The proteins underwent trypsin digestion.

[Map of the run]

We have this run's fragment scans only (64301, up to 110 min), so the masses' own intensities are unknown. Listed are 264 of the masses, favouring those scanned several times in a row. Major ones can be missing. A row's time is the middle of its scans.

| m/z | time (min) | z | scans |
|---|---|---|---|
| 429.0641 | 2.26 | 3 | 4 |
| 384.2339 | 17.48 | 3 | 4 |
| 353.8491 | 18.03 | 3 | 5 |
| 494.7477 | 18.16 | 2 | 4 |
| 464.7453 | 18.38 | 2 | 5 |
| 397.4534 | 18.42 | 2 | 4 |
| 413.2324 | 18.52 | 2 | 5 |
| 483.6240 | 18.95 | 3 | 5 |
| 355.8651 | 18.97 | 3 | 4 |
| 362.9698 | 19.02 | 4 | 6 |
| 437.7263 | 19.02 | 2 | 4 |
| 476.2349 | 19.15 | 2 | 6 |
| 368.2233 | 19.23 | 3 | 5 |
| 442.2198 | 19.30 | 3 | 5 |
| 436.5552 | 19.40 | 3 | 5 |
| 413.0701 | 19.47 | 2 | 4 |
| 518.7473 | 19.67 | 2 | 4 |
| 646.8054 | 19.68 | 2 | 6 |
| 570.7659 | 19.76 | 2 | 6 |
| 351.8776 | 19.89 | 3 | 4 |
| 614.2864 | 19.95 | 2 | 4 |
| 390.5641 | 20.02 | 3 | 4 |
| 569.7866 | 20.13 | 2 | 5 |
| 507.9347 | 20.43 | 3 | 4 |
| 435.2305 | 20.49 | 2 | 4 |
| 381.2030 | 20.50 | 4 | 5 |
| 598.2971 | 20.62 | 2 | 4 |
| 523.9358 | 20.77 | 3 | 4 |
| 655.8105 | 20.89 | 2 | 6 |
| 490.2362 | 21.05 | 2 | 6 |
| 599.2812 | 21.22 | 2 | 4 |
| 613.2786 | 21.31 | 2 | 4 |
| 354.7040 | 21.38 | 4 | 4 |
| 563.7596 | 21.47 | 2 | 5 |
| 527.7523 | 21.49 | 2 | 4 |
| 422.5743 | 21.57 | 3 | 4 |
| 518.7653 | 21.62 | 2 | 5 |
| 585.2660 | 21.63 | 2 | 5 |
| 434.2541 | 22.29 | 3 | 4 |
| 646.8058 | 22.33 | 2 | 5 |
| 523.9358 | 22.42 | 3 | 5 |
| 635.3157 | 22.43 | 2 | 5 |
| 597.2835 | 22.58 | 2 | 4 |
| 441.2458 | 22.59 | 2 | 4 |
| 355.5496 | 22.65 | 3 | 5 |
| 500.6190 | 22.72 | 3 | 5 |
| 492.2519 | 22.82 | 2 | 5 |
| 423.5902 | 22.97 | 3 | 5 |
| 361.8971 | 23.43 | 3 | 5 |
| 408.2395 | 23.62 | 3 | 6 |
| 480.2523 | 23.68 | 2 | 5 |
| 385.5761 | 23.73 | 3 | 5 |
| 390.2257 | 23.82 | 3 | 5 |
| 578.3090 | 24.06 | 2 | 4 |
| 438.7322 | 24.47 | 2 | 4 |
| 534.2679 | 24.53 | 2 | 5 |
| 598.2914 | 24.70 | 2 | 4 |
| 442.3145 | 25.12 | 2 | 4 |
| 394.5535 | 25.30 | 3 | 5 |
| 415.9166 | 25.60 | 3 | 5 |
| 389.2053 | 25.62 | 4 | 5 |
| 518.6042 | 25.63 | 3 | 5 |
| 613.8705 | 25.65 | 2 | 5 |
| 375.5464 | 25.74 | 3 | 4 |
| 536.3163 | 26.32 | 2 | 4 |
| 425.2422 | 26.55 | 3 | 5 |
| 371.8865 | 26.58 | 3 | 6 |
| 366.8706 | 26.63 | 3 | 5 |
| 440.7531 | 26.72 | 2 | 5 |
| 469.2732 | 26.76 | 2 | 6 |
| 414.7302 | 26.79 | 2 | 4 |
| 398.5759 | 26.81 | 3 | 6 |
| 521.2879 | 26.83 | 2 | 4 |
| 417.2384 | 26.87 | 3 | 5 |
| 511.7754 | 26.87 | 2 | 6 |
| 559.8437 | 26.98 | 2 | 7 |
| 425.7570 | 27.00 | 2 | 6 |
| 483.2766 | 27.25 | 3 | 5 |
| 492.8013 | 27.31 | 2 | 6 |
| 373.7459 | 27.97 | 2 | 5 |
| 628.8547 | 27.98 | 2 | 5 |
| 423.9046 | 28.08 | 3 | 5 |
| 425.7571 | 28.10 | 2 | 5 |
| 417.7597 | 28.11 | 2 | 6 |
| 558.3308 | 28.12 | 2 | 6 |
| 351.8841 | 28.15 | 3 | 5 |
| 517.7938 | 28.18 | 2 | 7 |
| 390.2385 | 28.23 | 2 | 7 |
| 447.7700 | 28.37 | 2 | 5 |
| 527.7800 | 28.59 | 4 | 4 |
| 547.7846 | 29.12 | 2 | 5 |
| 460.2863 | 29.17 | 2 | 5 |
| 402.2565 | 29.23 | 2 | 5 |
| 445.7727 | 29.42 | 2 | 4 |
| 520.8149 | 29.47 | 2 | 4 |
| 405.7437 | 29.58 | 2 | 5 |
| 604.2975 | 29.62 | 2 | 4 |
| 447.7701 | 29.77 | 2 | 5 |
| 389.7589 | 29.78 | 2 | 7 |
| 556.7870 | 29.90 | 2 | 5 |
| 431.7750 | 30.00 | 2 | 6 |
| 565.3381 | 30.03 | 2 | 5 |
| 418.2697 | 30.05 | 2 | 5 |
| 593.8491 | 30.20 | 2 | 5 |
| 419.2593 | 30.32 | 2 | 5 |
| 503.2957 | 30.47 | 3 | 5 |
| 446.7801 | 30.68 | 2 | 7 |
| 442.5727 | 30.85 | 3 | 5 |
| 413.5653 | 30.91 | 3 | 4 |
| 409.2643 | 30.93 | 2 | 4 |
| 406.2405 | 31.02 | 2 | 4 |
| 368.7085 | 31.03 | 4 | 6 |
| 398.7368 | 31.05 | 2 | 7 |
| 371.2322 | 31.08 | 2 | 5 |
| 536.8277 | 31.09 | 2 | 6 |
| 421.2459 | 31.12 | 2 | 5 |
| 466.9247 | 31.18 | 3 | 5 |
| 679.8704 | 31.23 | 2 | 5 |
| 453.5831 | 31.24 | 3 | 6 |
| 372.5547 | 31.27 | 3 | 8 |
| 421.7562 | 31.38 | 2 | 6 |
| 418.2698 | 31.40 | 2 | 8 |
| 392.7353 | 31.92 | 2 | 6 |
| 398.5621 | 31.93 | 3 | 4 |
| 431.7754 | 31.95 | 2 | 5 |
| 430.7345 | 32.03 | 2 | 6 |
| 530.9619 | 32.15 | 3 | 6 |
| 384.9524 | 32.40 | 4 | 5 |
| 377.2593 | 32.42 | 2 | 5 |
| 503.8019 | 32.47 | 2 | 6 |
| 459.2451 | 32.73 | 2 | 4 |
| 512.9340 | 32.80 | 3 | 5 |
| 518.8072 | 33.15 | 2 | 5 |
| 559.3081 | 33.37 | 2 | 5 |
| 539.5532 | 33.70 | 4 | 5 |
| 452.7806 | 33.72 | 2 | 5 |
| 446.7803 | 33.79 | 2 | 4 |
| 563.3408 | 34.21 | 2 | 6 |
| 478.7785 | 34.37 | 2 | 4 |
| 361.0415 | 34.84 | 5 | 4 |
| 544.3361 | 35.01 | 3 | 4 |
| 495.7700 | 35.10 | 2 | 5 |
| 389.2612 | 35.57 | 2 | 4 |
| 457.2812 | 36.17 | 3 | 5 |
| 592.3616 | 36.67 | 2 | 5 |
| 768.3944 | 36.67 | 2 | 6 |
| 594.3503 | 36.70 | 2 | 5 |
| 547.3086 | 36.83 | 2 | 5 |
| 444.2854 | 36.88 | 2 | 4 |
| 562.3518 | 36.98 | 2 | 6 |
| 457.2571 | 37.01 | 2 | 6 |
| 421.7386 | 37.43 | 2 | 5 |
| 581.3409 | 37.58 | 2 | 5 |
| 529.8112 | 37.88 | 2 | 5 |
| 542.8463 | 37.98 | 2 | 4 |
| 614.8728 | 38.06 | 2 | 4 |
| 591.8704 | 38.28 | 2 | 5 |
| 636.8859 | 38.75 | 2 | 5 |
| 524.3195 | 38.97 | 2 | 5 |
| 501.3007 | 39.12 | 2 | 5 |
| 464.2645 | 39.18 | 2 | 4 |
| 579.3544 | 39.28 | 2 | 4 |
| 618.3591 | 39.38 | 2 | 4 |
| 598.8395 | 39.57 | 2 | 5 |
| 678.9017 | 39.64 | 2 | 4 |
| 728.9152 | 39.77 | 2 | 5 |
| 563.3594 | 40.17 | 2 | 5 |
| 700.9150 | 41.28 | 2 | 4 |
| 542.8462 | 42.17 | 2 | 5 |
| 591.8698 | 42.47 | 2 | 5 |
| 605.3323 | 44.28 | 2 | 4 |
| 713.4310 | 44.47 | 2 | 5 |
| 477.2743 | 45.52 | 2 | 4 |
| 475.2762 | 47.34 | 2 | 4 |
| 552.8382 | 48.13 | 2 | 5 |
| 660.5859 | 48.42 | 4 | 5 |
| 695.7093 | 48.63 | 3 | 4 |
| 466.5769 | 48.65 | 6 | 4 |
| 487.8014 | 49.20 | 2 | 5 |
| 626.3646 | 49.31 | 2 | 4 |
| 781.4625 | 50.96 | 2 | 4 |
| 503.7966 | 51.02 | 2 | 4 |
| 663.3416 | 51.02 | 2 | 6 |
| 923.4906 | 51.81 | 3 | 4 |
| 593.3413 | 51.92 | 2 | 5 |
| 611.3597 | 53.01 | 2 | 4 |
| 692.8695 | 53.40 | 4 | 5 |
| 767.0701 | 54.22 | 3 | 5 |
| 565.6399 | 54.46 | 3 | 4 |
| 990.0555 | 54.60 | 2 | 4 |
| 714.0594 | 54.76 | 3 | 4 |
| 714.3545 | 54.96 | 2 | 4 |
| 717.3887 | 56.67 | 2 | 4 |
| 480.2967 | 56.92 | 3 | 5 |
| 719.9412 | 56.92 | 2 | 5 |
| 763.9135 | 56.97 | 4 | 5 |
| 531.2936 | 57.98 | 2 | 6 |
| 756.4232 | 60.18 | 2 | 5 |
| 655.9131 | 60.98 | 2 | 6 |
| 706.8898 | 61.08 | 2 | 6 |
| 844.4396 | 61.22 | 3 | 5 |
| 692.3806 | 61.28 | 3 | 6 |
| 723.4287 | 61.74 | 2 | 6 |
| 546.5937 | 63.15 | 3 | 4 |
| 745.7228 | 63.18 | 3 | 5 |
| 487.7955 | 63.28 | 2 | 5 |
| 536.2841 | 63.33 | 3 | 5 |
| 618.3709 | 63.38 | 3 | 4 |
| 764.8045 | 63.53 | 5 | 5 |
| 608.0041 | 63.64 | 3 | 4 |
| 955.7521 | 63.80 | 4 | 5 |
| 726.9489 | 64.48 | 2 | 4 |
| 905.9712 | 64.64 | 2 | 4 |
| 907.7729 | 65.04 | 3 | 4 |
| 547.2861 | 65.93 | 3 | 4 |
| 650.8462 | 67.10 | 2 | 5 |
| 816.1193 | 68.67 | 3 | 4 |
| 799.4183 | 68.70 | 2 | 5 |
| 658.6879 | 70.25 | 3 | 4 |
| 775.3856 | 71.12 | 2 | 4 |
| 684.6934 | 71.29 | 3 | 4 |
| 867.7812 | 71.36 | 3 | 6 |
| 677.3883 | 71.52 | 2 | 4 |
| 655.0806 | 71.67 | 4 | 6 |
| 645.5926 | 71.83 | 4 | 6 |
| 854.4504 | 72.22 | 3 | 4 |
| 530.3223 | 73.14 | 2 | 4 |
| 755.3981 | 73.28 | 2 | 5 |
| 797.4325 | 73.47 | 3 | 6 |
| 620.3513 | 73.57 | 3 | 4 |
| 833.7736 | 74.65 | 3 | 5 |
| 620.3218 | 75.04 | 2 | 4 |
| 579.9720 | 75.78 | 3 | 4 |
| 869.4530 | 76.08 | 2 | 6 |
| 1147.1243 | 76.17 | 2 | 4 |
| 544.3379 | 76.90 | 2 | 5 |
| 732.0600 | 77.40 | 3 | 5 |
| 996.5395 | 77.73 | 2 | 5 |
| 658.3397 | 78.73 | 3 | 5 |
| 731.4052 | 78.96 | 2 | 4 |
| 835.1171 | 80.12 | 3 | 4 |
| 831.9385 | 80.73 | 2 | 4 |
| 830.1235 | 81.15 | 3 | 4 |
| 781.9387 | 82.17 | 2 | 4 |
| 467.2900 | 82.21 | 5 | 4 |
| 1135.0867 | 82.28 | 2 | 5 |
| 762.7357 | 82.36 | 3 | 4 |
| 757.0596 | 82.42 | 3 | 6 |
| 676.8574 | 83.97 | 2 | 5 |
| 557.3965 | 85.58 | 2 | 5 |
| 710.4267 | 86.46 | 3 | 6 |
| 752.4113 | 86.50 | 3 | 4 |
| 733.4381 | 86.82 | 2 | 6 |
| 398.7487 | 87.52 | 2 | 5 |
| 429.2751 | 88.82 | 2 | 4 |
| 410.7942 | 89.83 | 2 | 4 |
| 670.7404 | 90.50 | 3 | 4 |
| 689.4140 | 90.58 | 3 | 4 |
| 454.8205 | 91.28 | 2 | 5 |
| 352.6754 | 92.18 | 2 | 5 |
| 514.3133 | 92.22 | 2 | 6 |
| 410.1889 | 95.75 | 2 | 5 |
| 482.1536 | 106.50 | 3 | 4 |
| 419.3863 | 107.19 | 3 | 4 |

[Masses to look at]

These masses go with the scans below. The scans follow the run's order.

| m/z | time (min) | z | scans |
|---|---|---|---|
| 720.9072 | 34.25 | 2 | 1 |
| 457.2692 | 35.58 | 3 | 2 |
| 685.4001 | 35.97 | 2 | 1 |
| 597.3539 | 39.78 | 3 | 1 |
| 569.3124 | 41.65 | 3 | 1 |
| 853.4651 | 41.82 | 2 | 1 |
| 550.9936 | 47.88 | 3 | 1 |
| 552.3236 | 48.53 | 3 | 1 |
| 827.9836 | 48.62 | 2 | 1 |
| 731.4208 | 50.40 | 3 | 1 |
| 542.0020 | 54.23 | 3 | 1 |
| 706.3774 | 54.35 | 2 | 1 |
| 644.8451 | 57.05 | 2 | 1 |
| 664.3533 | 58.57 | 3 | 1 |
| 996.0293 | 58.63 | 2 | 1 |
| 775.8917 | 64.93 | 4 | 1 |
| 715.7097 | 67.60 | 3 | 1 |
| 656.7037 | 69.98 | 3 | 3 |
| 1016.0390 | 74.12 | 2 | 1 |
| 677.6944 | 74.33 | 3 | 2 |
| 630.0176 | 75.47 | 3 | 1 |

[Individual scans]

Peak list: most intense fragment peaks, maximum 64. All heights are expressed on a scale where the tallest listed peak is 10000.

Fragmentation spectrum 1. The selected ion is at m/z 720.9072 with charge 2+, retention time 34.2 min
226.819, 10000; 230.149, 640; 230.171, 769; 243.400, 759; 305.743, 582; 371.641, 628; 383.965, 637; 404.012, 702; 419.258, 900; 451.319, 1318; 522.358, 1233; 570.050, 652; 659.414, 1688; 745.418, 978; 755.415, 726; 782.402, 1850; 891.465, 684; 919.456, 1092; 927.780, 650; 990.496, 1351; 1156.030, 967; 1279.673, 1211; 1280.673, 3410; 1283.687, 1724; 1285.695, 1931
Peak assignments: 451.319: y(1), 522.358: y(2), 659.414: y(3), 419.258: b(1), 782.402: b(4), 919.456: b(5), 990.496: b(6), 891.465: a(5)
First choice: [TMTpro]-NYAEHAK[TMTpro]
Est. probability: 0.95

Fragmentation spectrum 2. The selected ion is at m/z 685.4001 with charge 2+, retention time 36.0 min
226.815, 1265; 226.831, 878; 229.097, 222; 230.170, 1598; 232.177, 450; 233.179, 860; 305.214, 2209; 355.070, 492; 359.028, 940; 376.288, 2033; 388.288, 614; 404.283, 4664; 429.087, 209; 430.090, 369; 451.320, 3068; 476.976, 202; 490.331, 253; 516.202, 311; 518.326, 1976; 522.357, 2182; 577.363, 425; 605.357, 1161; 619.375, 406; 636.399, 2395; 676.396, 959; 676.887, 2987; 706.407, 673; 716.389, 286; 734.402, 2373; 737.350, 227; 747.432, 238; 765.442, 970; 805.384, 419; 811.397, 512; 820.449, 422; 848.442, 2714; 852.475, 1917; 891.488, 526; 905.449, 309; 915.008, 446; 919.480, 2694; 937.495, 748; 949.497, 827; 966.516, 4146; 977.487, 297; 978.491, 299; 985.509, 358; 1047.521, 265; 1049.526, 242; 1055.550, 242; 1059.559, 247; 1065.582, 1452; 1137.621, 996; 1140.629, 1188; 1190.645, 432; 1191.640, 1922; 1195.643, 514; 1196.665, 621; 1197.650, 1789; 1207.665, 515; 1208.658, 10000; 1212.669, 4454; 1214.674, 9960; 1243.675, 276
Peak assignments: 451.320: y(1), 522.357: y(2), 636.399: y(3), 765.442: y(4), 852.475: y(5), 966.516: y(6), 404.283: b(1), 518.326: b(2), 605.357: b(3), 734.402: b(4), 848.442: b(5), 919.480: b(6), 619.375: y(3)-NH3, 747.432: y(4)-H2O, 949.497: y(6)-NH3, 716.389: b(4)-H2O, 376.288: a(1), 490.331: a(2), 577.363: a(3), 706.407: a(4), 820.449: a(5), 891.488: a(6), 676.396: prec-H2O²⁺, 676.887: prec-NH3²⁺, 305.214: cleaved tag
First choice: [TMTpro]-VNSENAK[TMTpro]
Est. probability: 0.99

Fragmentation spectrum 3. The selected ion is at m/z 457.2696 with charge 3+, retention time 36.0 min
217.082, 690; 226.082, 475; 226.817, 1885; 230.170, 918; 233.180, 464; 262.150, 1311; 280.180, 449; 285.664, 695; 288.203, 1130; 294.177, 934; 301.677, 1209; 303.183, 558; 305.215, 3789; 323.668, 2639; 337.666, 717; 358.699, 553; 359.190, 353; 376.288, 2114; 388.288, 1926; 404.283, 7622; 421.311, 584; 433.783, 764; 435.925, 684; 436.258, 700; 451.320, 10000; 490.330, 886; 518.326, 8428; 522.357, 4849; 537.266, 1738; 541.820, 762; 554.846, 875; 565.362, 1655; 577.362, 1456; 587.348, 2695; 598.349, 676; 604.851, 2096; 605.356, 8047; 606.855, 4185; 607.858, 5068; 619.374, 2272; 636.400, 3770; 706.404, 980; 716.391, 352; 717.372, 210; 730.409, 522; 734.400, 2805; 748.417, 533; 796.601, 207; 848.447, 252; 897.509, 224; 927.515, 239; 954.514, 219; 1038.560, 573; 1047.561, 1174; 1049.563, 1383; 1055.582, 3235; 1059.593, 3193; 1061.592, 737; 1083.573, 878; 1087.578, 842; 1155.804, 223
The same neutral mass as scan 2, at another charge and at about the same time. The peaks in common include scan 2's b(1), b(2), b(3), b(4), b(5), y(1), y(2) and y(3).
Peak assignments: 451.320: y(1), 522.357: y(2), 636.400: y(3), 404.283: b(1), 518.326: b(2), 605.356: b(3), 734.400: b(4), 848.447: b(5), 619.374: y(3)-NH3, 748.417: y(4)-NH3, 587.348: b(3)-H2O, 716.391: b(4)-H2O, 717.372: b(4)-NH3, 376.288: a(1), 490.330: a(2), 577.362: a(3), 706.404: a(4), 217.082: internal-SE, 305.215: cleaved tag
First choice: [TMTpro]-VNSENAK[TMTpro]
Est. probability: 0.99

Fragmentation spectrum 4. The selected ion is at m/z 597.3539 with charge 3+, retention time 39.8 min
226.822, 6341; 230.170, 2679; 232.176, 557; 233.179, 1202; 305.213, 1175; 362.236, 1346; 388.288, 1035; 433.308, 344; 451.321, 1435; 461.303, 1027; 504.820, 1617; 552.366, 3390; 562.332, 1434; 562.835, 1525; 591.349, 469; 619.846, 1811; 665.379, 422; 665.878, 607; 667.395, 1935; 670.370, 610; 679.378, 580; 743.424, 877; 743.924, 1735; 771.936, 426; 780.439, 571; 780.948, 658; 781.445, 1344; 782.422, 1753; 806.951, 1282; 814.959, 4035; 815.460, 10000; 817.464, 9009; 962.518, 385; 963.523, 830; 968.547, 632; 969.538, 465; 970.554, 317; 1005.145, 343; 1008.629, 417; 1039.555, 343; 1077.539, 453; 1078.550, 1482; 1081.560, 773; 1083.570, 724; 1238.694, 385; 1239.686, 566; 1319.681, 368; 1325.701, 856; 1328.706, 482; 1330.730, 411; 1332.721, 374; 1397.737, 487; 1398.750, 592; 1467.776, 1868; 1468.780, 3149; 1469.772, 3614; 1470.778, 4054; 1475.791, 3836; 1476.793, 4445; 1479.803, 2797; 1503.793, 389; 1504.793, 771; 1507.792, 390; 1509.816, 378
Peak assignments: 451.321: y(1), 552.366: y(2), 667.395: y(3), 782.422: y(4), 665.379: y(6)²⁺, 362.236: b(1), 461.303: b(2), 1008.629: b(4), 504.820: b(4)²⁺, 562.332: b(5)²⁺, 1238.694: b(6), 619.846: b(6)²⁺, 670.370: b(7)²⁺, 433.308: a(2), 591.349: prec-H2O³⁺, 305.213: cleaved tag, 562.835: b(5)²⁺+i, 665.878: y(6)²⁺+i
First choice: [TMTpro]-GVK[TMTpro]DDDTK[TMTpro]
Est. probability: 0.99

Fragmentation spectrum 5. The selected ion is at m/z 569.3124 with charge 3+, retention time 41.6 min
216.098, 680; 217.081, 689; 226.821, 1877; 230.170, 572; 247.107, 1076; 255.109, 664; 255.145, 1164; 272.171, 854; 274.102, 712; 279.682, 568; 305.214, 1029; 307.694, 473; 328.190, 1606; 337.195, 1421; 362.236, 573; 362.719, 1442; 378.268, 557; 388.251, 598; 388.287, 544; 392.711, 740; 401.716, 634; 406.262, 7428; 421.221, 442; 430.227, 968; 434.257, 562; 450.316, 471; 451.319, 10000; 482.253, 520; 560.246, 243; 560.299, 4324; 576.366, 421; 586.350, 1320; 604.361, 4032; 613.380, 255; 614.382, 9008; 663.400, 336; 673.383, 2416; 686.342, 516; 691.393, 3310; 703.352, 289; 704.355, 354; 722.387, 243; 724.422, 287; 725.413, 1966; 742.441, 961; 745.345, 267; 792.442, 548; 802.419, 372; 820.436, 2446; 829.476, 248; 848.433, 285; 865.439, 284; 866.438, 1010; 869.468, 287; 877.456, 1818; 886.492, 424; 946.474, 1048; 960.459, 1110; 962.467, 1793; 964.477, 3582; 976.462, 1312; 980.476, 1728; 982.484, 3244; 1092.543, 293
Peak assignments: 451.319: y(1), 614.382: y(2), 307.694: y(2)²⁺, 742.441: y(3), 829.476: y(4), 886.492: y(5), 406.262: b(1), 604.361: b(3), 691.393: b(4), 820.436: b(5), 877.456: b(6), 1092.543: b(8), 725.413: y(3)-NH3, 869.468: y(5)-NH3, 586.350: b(3)-H2O, 673.383: b(4)-H2O, 802.419: b(5)-H2O, 946.474: b(7)-H2O, 378.268: a(1), 576.366: a(3), 663.400: a(4), 792.442: a(5), 216.098: internal-SQ, 217.081: internal-SE, 274.102: internal-SEG, 305.214: cleaved tag
First choice: [TMTpro]-TPTSEGSQYK[TMTpro]
Est. probability: 0.99

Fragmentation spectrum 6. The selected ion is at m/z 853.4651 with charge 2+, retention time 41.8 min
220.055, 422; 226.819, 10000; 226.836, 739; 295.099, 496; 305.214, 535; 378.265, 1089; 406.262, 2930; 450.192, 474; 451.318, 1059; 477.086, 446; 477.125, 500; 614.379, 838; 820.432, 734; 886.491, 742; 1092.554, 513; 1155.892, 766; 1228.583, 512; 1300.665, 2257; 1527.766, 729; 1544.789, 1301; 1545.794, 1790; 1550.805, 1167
Same neutral mass as scan 5, in a different charge state and at about the same time. Recurring here: that scan's b(1), b(5), b(8), y(1), y(2) and y(5).
Peak assignments: 451.318: y(1), 614.379: y(2), 886.491: y(5), 1300.665: y(9), 406.262: b(1), 820.432: b(5), 1092.554: b(8), 378.265: a(1), 305.214: cleaved tag
First choice: [TMTpro]-TPTSEGSQYK[TMTpro]
Est. probability: 0.90

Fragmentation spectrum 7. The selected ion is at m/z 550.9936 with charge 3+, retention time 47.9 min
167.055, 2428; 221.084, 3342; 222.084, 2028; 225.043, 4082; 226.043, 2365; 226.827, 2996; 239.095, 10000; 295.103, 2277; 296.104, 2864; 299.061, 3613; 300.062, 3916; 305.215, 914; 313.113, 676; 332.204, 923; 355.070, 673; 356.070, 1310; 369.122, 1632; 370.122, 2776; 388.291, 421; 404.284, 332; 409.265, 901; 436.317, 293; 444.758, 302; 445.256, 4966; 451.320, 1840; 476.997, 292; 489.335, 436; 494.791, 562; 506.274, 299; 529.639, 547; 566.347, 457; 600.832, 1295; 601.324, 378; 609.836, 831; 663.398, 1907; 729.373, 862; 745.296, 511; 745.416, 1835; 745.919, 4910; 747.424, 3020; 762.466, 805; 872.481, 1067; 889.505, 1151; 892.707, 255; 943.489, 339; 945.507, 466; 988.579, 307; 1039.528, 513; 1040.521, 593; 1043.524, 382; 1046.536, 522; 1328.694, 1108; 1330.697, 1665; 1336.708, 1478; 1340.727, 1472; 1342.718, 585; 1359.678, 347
Peak assignments: 451.320: y(1), 566.347: y(2), 663.398: y(3), 332.204: y(3)²⁺, 762.466: y(4), 489.335: b(2), 889.505: b(5), 445.256: b(5)²⁺, 988.579: b(6), 494.791: b(6)²⁺, 600.832: b(8)²⁺, 872.481: b(5)-NH3, 305.215: cleaved tag
First choice: [TMTpro]-LAREDVPDK[TMTpro]
Est. probability: 0.99

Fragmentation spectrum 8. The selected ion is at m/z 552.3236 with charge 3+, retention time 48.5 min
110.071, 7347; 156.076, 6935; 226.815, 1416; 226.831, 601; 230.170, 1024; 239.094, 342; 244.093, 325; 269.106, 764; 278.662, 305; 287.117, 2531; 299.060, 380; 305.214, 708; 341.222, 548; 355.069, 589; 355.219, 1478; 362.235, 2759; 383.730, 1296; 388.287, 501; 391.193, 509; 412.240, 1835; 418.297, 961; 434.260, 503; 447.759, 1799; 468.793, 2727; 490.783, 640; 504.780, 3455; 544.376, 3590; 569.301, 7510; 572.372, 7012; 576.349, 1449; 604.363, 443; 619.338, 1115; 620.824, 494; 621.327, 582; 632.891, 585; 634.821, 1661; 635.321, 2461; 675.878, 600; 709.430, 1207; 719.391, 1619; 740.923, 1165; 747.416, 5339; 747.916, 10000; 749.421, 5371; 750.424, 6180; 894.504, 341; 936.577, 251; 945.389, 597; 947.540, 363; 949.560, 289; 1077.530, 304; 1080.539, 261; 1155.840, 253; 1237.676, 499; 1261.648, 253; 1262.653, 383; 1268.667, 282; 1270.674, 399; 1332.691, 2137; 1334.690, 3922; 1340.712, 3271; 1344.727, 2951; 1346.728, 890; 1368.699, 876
Peak assignments: 391.193: y(3), 936.577: y(5), 468.793: y(5)²⁺, 1237.676: y(8), 619.338: y(8)²⁺, 418.297: b(1), 604.363: b(3), 719.391: b(4), 576.349: b(5)²⁺, 632.891: b(6)²⁺, 740.923: b(8)²⁺, 305.214: cleaved tag
First choice: [TMTpro]-LGEDK[TMTpro]ISER
Est. probability: 0.90

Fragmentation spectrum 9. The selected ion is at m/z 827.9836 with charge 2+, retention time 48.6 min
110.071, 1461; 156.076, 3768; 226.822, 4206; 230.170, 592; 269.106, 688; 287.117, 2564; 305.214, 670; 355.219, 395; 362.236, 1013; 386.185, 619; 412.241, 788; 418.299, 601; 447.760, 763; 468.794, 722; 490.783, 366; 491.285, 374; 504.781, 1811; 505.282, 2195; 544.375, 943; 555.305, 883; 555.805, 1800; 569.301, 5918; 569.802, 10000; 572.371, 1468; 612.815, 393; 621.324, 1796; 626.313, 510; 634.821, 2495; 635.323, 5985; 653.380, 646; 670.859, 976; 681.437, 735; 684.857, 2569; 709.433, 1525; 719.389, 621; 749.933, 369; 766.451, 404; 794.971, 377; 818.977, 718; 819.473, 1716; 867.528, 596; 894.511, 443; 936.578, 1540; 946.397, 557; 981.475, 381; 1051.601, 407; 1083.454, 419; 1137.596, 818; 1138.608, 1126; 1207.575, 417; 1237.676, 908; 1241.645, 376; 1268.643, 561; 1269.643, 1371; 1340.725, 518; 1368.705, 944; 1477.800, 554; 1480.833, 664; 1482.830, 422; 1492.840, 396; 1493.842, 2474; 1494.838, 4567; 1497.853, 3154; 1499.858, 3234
The same neutral mass as scan 8, in a different charge state and at about the same time. The peaks in common include scan 8's b(1), b(4), y(5), y(5)²⁺ and y(8).
Peak assignments: 936.578: y(5), 468.794: y(5)²⁺, 1051.601: y(6), 1237.676: y(8), 418.299: b(1), 719.389: b(4), 1480.833: b(8), 818.977: prec-H2O²⁺, 819.473: prec-NH3²⁺, 305.214: cleaved tag
First choice: [TMTpro]-LGEDK[TMTpro]ISER
Est. probability: 0.90

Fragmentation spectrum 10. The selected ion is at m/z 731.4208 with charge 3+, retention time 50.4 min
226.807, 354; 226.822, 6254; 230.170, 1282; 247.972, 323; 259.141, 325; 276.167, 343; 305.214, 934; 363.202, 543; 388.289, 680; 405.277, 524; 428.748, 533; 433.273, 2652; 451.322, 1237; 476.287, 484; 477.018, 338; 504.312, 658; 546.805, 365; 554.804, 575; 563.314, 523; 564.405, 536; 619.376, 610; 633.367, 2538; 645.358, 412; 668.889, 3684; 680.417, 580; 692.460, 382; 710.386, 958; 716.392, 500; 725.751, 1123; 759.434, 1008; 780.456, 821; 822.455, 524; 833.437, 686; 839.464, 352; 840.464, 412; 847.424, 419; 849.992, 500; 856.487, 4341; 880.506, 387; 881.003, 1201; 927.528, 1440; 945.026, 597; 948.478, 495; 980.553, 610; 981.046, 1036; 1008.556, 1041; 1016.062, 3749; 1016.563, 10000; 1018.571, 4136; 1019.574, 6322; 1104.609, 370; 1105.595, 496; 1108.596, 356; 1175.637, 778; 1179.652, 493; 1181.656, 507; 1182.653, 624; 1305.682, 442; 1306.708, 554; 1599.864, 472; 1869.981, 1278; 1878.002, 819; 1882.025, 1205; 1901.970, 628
Peak assignments: 276.167: y(2), 363.202: y(3), 476.287: y(4), 563.314: y(5), 759.434: y(7), 856.487: y(8), 428.748: y(8)²⁺, 927.528: y(9), 680.417: y(10)²⁺, 780.456: y(12)²⁺, 880.506: y(14)²⁺, 433.273: b(1), 504.312: b(2), 833.437: b(5), 633.367: b(6)²⁺, 668.889: b(7)²⁺, 259.141: y(2)-NH3, 645.358: y(6)-NH3, 839.464: y(8)-NH3, 849.992: b(11)-H2O²⁺, 405.277: a(1), 725.751: prec-NH3³⁺, 305.214: cleaved tag
First choice: [TMTpro]-QAEAEK[TMTpro]APPVSISTR
Est. probability: 0.99

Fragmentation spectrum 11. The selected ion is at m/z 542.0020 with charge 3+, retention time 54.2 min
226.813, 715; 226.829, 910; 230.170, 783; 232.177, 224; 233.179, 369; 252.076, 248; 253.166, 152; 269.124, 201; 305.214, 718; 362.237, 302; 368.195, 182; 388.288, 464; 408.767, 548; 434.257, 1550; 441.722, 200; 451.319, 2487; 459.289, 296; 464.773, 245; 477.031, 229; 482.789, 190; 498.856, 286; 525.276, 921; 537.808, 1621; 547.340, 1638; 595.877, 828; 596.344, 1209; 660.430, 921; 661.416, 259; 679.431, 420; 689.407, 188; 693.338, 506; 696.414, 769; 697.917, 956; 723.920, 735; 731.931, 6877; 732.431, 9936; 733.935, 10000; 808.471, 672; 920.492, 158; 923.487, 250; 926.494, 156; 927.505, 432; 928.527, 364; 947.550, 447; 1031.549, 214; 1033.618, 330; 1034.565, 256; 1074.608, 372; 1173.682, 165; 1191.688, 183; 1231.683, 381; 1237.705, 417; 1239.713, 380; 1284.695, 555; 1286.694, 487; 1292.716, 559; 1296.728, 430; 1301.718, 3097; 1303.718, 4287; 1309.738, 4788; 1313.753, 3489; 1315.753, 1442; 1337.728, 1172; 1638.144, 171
Peak assignments: 451.319: y(1), 679.431: y(3), 808.471: y(4), 482.789: y(5)²⁺, 595.877: y(7)²⁺, 434.257: b(1), 547.340: b(2), 660.430: b(3), 408.767: b(4)²⁺, 1074.608: b(6), 537.808: b(6)²⁺, 1173.682: b(7), 661.416: y(3)-H2O, 947.550: y(5)-NH3, 464.773: b(5)-NH3²⁺, 305.214: cleaved tag
First choice: [TMTpro]-ELIREEVK[TMTpro]
Est. probability: 0.99

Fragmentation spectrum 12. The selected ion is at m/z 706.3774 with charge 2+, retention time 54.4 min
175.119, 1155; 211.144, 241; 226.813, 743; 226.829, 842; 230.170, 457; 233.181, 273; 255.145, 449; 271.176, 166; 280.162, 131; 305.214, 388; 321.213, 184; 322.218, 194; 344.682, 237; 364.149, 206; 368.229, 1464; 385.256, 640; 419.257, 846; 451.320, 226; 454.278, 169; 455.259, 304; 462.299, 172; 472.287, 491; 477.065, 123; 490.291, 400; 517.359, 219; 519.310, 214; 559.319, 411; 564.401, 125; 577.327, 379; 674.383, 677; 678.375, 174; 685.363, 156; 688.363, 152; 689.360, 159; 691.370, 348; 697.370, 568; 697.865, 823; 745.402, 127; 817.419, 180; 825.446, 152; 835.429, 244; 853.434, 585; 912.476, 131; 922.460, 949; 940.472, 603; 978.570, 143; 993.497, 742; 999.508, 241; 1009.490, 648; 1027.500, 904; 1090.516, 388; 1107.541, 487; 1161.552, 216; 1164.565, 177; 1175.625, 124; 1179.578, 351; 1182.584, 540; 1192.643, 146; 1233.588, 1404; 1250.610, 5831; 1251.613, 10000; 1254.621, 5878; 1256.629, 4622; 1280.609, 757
Peak assignments: 175.119: y(1), 385.256: y(3), 472.287: y(4), 559.319: y(5), 280.162: y(5)²⁺, 835.429: y(7), 922.460: y(8), 993.497: y(9), 419.257: b(1), 490.291: b(2), 577.327: b(3), 853.434: b(5), 940.472: b(6), 1027.500: b(7), 271.176: y(2)-NH3, 368.229: y(3)-NH3, 454.278: y(4)-H2O, 455.259: y(4)-NH3, 689.360: y(6)-NH3, 817.419: y(7)-H2O, 688.363: b(4)-H2O, 1009.490: b(7)-H2O, 462.299: a(2), 825.446: a(5), 912.476: a(6), 999.508: a(7), 697.370: prec-H2O²⁺, 697.865: prec-NH3²⁺, 364.149: internal-SEF, 305.214: cleaved tag
First choice: [TMTpro]-NASEFSSPLR
Est. probability: 0.99

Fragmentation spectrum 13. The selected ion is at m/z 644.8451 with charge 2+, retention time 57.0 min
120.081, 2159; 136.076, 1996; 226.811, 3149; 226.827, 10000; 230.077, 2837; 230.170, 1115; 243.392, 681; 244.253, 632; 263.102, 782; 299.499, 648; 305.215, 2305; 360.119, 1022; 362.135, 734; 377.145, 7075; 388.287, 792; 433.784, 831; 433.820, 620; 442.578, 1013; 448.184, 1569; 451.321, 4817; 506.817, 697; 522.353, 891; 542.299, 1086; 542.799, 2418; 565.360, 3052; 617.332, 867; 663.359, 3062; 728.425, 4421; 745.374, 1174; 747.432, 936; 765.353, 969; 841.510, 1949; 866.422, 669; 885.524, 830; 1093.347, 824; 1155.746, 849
Peak assignments: 451.321: y(1), 565.360: y(2), 728.425: y(3), 841.510: y(4), 230.077: b(2), 377.145: b(3), 448.184: b(4), 360.119: b(3)-NH3, 263.102: internal-DF, 120.081: F immonium, 136.076: Y immonium, 305.215: cleaved tag
First choice: NDFALYNK[TMTpro]
Est. probability: 0.99

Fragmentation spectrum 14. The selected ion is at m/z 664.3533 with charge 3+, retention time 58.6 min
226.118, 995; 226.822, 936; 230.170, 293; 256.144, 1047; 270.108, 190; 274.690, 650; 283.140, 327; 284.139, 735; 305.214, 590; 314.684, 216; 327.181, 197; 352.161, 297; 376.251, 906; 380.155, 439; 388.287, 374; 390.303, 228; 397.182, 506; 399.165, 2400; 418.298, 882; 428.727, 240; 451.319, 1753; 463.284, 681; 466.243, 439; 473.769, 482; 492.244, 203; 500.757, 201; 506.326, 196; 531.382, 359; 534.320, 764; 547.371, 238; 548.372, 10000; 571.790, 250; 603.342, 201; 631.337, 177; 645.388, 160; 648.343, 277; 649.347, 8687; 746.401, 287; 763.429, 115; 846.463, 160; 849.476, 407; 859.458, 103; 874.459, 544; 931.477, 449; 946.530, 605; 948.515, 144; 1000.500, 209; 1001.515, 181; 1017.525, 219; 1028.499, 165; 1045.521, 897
Peak assignments: 451.319: y(1), 548.372: y(2), 274.690: y(2)²⁺, 849.476: y(4), 946.530: y(5), 473.769: y(5)²⁺, 376.251: b(1), 463.284: b(2), 534.320: b(3), 649.347: b(4), 746.401: b(5), 874.459: b(6), 931.477: b(7), 1045.521: b(8), 645.388: y(3)-H2O, 631.337: b(4)-H2O, 1028.499: b(8)-NH3, 506.326: a(3), 846.463: a(6), 1017.525: a(8), 226.118: internal-PQ, 256.144: internal-PW-CO, 283.140: internal-PQG, 284.139: internal-PW, 397.182: internal-PQGN, 399.165: internal-PWD, 305.214: cleaved tag
First choice: [TMTpro]-ASADPQGNPWDPK[TMTpro]
Est. probability: 0.99

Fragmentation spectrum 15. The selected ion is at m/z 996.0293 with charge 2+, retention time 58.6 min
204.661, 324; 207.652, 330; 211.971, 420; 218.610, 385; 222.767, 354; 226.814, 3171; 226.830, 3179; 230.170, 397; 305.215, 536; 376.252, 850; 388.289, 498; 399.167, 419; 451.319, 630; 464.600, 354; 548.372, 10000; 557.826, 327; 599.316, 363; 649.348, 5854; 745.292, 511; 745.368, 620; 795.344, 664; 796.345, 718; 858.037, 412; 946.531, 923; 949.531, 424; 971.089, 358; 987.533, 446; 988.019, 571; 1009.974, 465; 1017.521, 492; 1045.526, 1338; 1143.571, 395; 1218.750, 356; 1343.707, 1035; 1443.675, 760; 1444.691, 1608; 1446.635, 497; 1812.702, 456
The same neutral mass as scan 14, at another charge and at about the same time. The peaks in common include that scan's b(1), b(4), b(8), y(1), y(2) and y(5).
Peak assignments: 451.319: y(1), 548.372: y(2), 946.531: y(5), 376.252: b(1), 649.348: b(4), 1045.526: b(8), 1443.675: b(11), 1017.521: a(8), 399.167: internal-PWD, 305.215: cleaved tag
First choice: [TMTpro]-ASADPQGNPWDPK[TMTpro]
Est. probability: 0.90

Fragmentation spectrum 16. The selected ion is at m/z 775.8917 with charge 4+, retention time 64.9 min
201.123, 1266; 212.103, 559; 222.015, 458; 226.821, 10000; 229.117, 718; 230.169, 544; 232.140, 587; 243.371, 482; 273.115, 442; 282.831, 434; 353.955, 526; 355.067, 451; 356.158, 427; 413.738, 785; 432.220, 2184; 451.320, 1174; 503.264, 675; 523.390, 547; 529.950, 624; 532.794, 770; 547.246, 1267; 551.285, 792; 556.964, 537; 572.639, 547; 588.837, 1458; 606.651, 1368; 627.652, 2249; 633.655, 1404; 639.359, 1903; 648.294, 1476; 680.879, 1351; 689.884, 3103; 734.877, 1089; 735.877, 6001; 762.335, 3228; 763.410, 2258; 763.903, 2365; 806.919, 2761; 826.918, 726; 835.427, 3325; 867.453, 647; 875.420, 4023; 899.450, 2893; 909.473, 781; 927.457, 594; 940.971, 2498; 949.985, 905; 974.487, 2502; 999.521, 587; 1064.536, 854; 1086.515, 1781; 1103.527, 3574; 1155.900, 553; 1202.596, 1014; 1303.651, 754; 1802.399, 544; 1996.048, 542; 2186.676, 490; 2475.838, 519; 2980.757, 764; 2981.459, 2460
Peak assignments: 232.140: y(2), 432.220: y(4), 547.246: y(5), 648.294: y(6), 762.335: y(7), 875.420: y(8), 974.487: y(9), 1103.527: y(10), 1202.596: y(11), 1303.651: y(12), 588.837: b(8)²⁺, 639.359: b(9)²⁺, 689.884: b(10)²⁺, 763.410: b(11)²⁺, 806.919: b(12)²⁺, 835.427: b(13)²⁺, 899.450: b(14)²⁺, 949.985: b(15)²⁺, 999.521: b(16)²⁺, 1086.515: y(10)-NH3, 680.879: b(10)-H2O²⁺, 826.918: b(13)-NH3²⁺, 940.971: b(15)-H2O²⁺, 201.123: internal-TV, 229.117: internal-VE
First choice: [TMTpro]-AYRPGDVLTTM[Oxidation]SGQTVEVLNTDAEGR
Est. probability: 0.99

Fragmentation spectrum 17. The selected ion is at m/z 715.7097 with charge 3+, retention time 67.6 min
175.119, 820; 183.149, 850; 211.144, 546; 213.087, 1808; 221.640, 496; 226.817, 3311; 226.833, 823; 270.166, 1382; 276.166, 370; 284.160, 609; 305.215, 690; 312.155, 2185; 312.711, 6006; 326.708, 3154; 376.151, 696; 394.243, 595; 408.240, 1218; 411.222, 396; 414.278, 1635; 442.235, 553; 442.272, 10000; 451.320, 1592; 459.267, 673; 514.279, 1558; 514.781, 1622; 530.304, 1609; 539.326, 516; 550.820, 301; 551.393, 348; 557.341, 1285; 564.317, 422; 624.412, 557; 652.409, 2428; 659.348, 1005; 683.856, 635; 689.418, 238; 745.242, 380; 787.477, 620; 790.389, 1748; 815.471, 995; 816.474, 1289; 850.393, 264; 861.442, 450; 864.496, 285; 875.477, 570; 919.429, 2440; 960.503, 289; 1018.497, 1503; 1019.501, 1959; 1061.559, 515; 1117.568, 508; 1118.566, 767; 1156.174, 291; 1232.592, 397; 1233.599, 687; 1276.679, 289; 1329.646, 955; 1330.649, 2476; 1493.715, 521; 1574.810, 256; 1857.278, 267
Peak assignments: 175.119: y(1), 459.267: y(4), 530.304: y(5), 659.348: y(6), 790.389: y(7), 919.429: y(8), 1018.497: y(9), 1117.568: y(10), 1232.592: y(11), 1329.646: y(12), 442.272: b(1), 221.640: b(1)²⁺, 539.326: b(2), 270.166: b(2)²⁺, 652.409: b(3), 326.708: b(3)²⁺, 815.471: b(4), 408.240: b(4)²⁺, 514.279: b(6)²⁺, 414.278: a(1), 624.412: a(3), 787.477: a(4), 183.149: internal-PL-CO, 211.144: internal-PL, 213.087: internal-PD, 312.155: internal-PDV, 376.151: internal-YPD, 411.222: internal-PDVV, 305.215: cleaved tag, 514.781: b(6)²⁺+i, 816.474: b(4)+i, 1019.501: y(9)+i, 1118.566: y(10)+i, 1233.599: y(11)+i, 1330.649: y(12)+i
First choice: [TMTpro]-HPLYPDVVEMEAGVQR at M+1
Est. probability: 0.99

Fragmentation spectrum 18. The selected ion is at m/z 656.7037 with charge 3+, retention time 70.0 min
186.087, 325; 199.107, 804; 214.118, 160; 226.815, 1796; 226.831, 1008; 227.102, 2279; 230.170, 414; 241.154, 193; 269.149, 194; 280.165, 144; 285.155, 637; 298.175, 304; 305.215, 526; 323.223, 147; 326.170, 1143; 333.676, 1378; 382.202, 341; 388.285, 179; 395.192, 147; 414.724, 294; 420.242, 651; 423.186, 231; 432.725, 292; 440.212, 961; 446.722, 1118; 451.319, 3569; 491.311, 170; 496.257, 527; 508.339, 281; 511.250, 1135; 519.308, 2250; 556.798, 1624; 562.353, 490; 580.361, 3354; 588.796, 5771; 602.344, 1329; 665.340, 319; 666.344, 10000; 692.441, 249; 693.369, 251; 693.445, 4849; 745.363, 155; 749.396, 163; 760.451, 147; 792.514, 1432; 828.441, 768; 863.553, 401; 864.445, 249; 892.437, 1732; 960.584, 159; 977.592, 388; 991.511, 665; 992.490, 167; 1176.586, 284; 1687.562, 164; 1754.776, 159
Peak assignments: 451.319: y(1), 580.361: y(2), 693.445: y(3), 792.514: y(4), 863.553: y(5), 977.592: y(6), 420.242: b(1), 519.308: b(2), 666.344: b(3), 892.437: b(5), 991.511: b(6), 1176.586: b(8), 562.353: y(2)-H2O, 602.344: b(3)-CH4SO, 828.441: b(5)-CH4SO, 491.311: a(2), 864.445: a(5), 186.087: internal-NA, 199.107: internal-PE-CO, 214.118: internal-VN, 227.102: internal-PE, 285.155: internal-VNA, 326.170: internal-PEV, 440.212: internal-PEVN, 511.250: internal-PEVNA, 305.215: cleaved tag
First choice: [TMTpro]-DVM[Oxidation]PEVNAVLEK[TMTpro]
Est. probability: 0.99

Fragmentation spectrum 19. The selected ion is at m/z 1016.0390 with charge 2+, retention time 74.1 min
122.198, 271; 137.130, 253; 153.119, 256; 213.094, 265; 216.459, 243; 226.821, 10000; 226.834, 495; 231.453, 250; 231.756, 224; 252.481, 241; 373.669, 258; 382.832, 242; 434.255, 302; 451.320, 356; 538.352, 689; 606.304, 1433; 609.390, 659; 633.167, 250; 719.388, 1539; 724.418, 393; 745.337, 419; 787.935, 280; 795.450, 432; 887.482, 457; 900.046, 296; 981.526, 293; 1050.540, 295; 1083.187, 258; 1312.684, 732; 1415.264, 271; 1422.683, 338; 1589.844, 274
Peak assignments: 451.320: y(1), 538.352: y(2), 609.390: y(3), 724.418: y(4), 795.450: y(5), 981.526: y(6), 1312.684: y(9), 434.255: b(1), 606.304: b(3), 719.388: b(4), 887.482: b(6), 1050.540: b(7), 1422.683: b(10)
First choice: [TMTpro]-EGDLPAYWADASK[TMTpro]
Est. probability: 0.99

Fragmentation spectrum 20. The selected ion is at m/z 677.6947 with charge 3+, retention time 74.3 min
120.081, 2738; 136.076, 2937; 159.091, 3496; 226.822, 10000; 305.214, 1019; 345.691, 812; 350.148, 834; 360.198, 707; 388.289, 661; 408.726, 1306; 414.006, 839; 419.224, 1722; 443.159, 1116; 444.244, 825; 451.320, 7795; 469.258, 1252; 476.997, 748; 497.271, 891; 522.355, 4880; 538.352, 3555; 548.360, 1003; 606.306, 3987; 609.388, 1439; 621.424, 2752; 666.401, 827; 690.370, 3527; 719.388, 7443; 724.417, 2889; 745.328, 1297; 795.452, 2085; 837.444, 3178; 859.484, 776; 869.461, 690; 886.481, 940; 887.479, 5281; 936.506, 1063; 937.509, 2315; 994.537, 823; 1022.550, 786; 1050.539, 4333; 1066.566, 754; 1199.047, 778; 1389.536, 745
Same neutral mass as scan 19, at another charge and at about the same time. The peaks in common include that scan's b(4), b(6), b(7), y(1), y(2), y(3), y(4) and y(5).
Peak assignments: 451.320: y(1), 538.352: y(2), 609.388: y(3), 724.417: y(4), 795.452: y(5), 606.306: b(3), 719.388: b(4), 887.479: b(6), 1050.539: b(7), 869.461: b(6)-H2O, 859.484: a(6), 1022.550: a(7), 350.148: internal-YW, 136.076: Y immonium, 159.091: W immonium, 305.214: cleaved tag
First choice: [TMTpro]-EGDLPAYWADASK[TMTpro]
Est. probability: 0.99
Probably co-isolated: [TMTpro]-AAGADFVGADDLVAK[TMTpro], 3+, precursor 676.71. Ions: 522.355: y(2), 621.424: y(3), 690.370: b(5), 837.444: b(6), 936.506: b(7)

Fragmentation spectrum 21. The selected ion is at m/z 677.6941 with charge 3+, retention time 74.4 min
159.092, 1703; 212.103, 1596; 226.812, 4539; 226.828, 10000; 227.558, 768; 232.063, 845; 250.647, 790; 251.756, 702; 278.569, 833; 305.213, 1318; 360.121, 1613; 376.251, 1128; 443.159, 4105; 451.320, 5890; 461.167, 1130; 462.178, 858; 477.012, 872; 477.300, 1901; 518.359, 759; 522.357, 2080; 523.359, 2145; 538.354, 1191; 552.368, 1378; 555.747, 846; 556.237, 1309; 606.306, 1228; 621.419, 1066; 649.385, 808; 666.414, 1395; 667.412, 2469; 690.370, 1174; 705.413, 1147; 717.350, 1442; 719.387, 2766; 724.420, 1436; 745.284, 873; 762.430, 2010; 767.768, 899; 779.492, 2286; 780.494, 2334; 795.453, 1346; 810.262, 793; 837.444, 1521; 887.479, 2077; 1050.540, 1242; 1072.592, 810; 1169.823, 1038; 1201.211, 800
Same precursor as scan 20 and at about the same time. Shared peaks include scan 20's b(3), b(4), b(6), b(7), y(1), y(2), y(4) and y(5).
Peak assignments: 451.320: y(1), 538.354: y(2), 724.420: y(4), 795.453: y(5), 606.306: b(3), 719.387: b(4), 887.479: b(6), 1050.540: b(7), 159.092: W immonium, 305.213: cleaved tag
First choice: [TMTpro]-EGDLPAYWADASK[TMTpro]
Est. probability: 0.99

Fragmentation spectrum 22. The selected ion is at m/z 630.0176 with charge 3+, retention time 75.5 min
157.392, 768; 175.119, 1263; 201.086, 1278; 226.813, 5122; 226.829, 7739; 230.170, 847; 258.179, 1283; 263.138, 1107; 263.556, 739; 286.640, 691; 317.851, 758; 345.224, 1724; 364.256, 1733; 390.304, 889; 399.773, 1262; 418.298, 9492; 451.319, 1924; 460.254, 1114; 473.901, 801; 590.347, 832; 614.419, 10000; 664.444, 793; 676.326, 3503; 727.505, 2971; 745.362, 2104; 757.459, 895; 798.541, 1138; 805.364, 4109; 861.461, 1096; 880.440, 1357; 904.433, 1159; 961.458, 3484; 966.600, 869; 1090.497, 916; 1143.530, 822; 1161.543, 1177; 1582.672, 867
Peak assignments: 175.119: y(1), 345.224: y(3), 460.254: y(4), 676.326: y(6), 805.364: y(7), 904.433: y(8), 961.458: y(9), 1090.497: y(10), 1161.543: y(11), 418.298: b(1), 614.419: b(3), 727.505: b(4), 798.541: b(5), 286.640: y(5)-NH3²⁺, 1143.530: y(11)-H2O, 966.600: b(7)-H2O, 390.304: a(1), 201.086: internal-AE
First choice: [TMTpro]-IPVIAEGVESEDVAR
Est. probability: 0.99

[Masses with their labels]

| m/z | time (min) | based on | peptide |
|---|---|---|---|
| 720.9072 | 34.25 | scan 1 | [TMTpro]-NYAEHAK[TMTpro] |
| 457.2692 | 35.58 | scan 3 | [TMTpro]-VNSENAK[TMTpro] |
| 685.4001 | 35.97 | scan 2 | [TMTpro]-VNSENAK[TMTpro] |
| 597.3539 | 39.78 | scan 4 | [TMTpro]-GVK[TMTpro]DDDTK[TMTpro] |
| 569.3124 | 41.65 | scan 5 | [TMTpro]-TPTSEGSQYK[TMTpro] |
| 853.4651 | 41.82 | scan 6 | [TMTpro]-TPTSEGSQYK[TMTpro] |
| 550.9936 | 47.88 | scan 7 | [TMTpro]-LAREDVPDK[TMTpro] |
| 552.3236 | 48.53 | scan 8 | [TMTpro]-LGEDK[TMTpro]ISER |
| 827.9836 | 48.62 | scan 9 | [TMTpro]-LGEDK[TMTpro]ISER |
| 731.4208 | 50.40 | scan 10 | [TMTpro]-QAEAEK[TMTpro]APPVSISTR |
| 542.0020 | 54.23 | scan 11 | [TMTpro]-ELIREEVK[TMTpro] |
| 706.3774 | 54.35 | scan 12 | [TMTpro]-NASEFSSPLR |
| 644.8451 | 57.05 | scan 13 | NDFALYNK[TMTpro] |
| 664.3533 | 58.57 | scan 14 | [TMTpro]-ASADPQGNPWDPK[TMTpro] |
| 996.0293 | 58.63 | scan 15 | [TMTpro]-ASADPQGNPWDPK[TMTpro] |
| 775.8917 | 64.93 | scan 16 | [TMTpro]-AYRPGDVLTTM[Oxidation]SGQTVEVLNTDAEGR |
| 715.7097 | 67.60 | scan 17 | [TMTpro]-HPLYPDVVEMEAGVQR at M+1 |
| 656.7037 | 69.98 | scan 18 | [TMTpro]-DVM[Oxidation]PEVNAVLEK[TMTpro] |
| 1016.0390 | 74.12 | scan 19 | [TMTpro]-EGDLPAYWADASK[TMTpro] |
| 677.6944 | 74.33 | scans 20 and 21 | [TMTpro]-EGDLPAYWADASK[TMTpro] |
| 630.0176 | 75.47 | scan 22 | [TMTpro]-IPVIAEGVESEDVAR |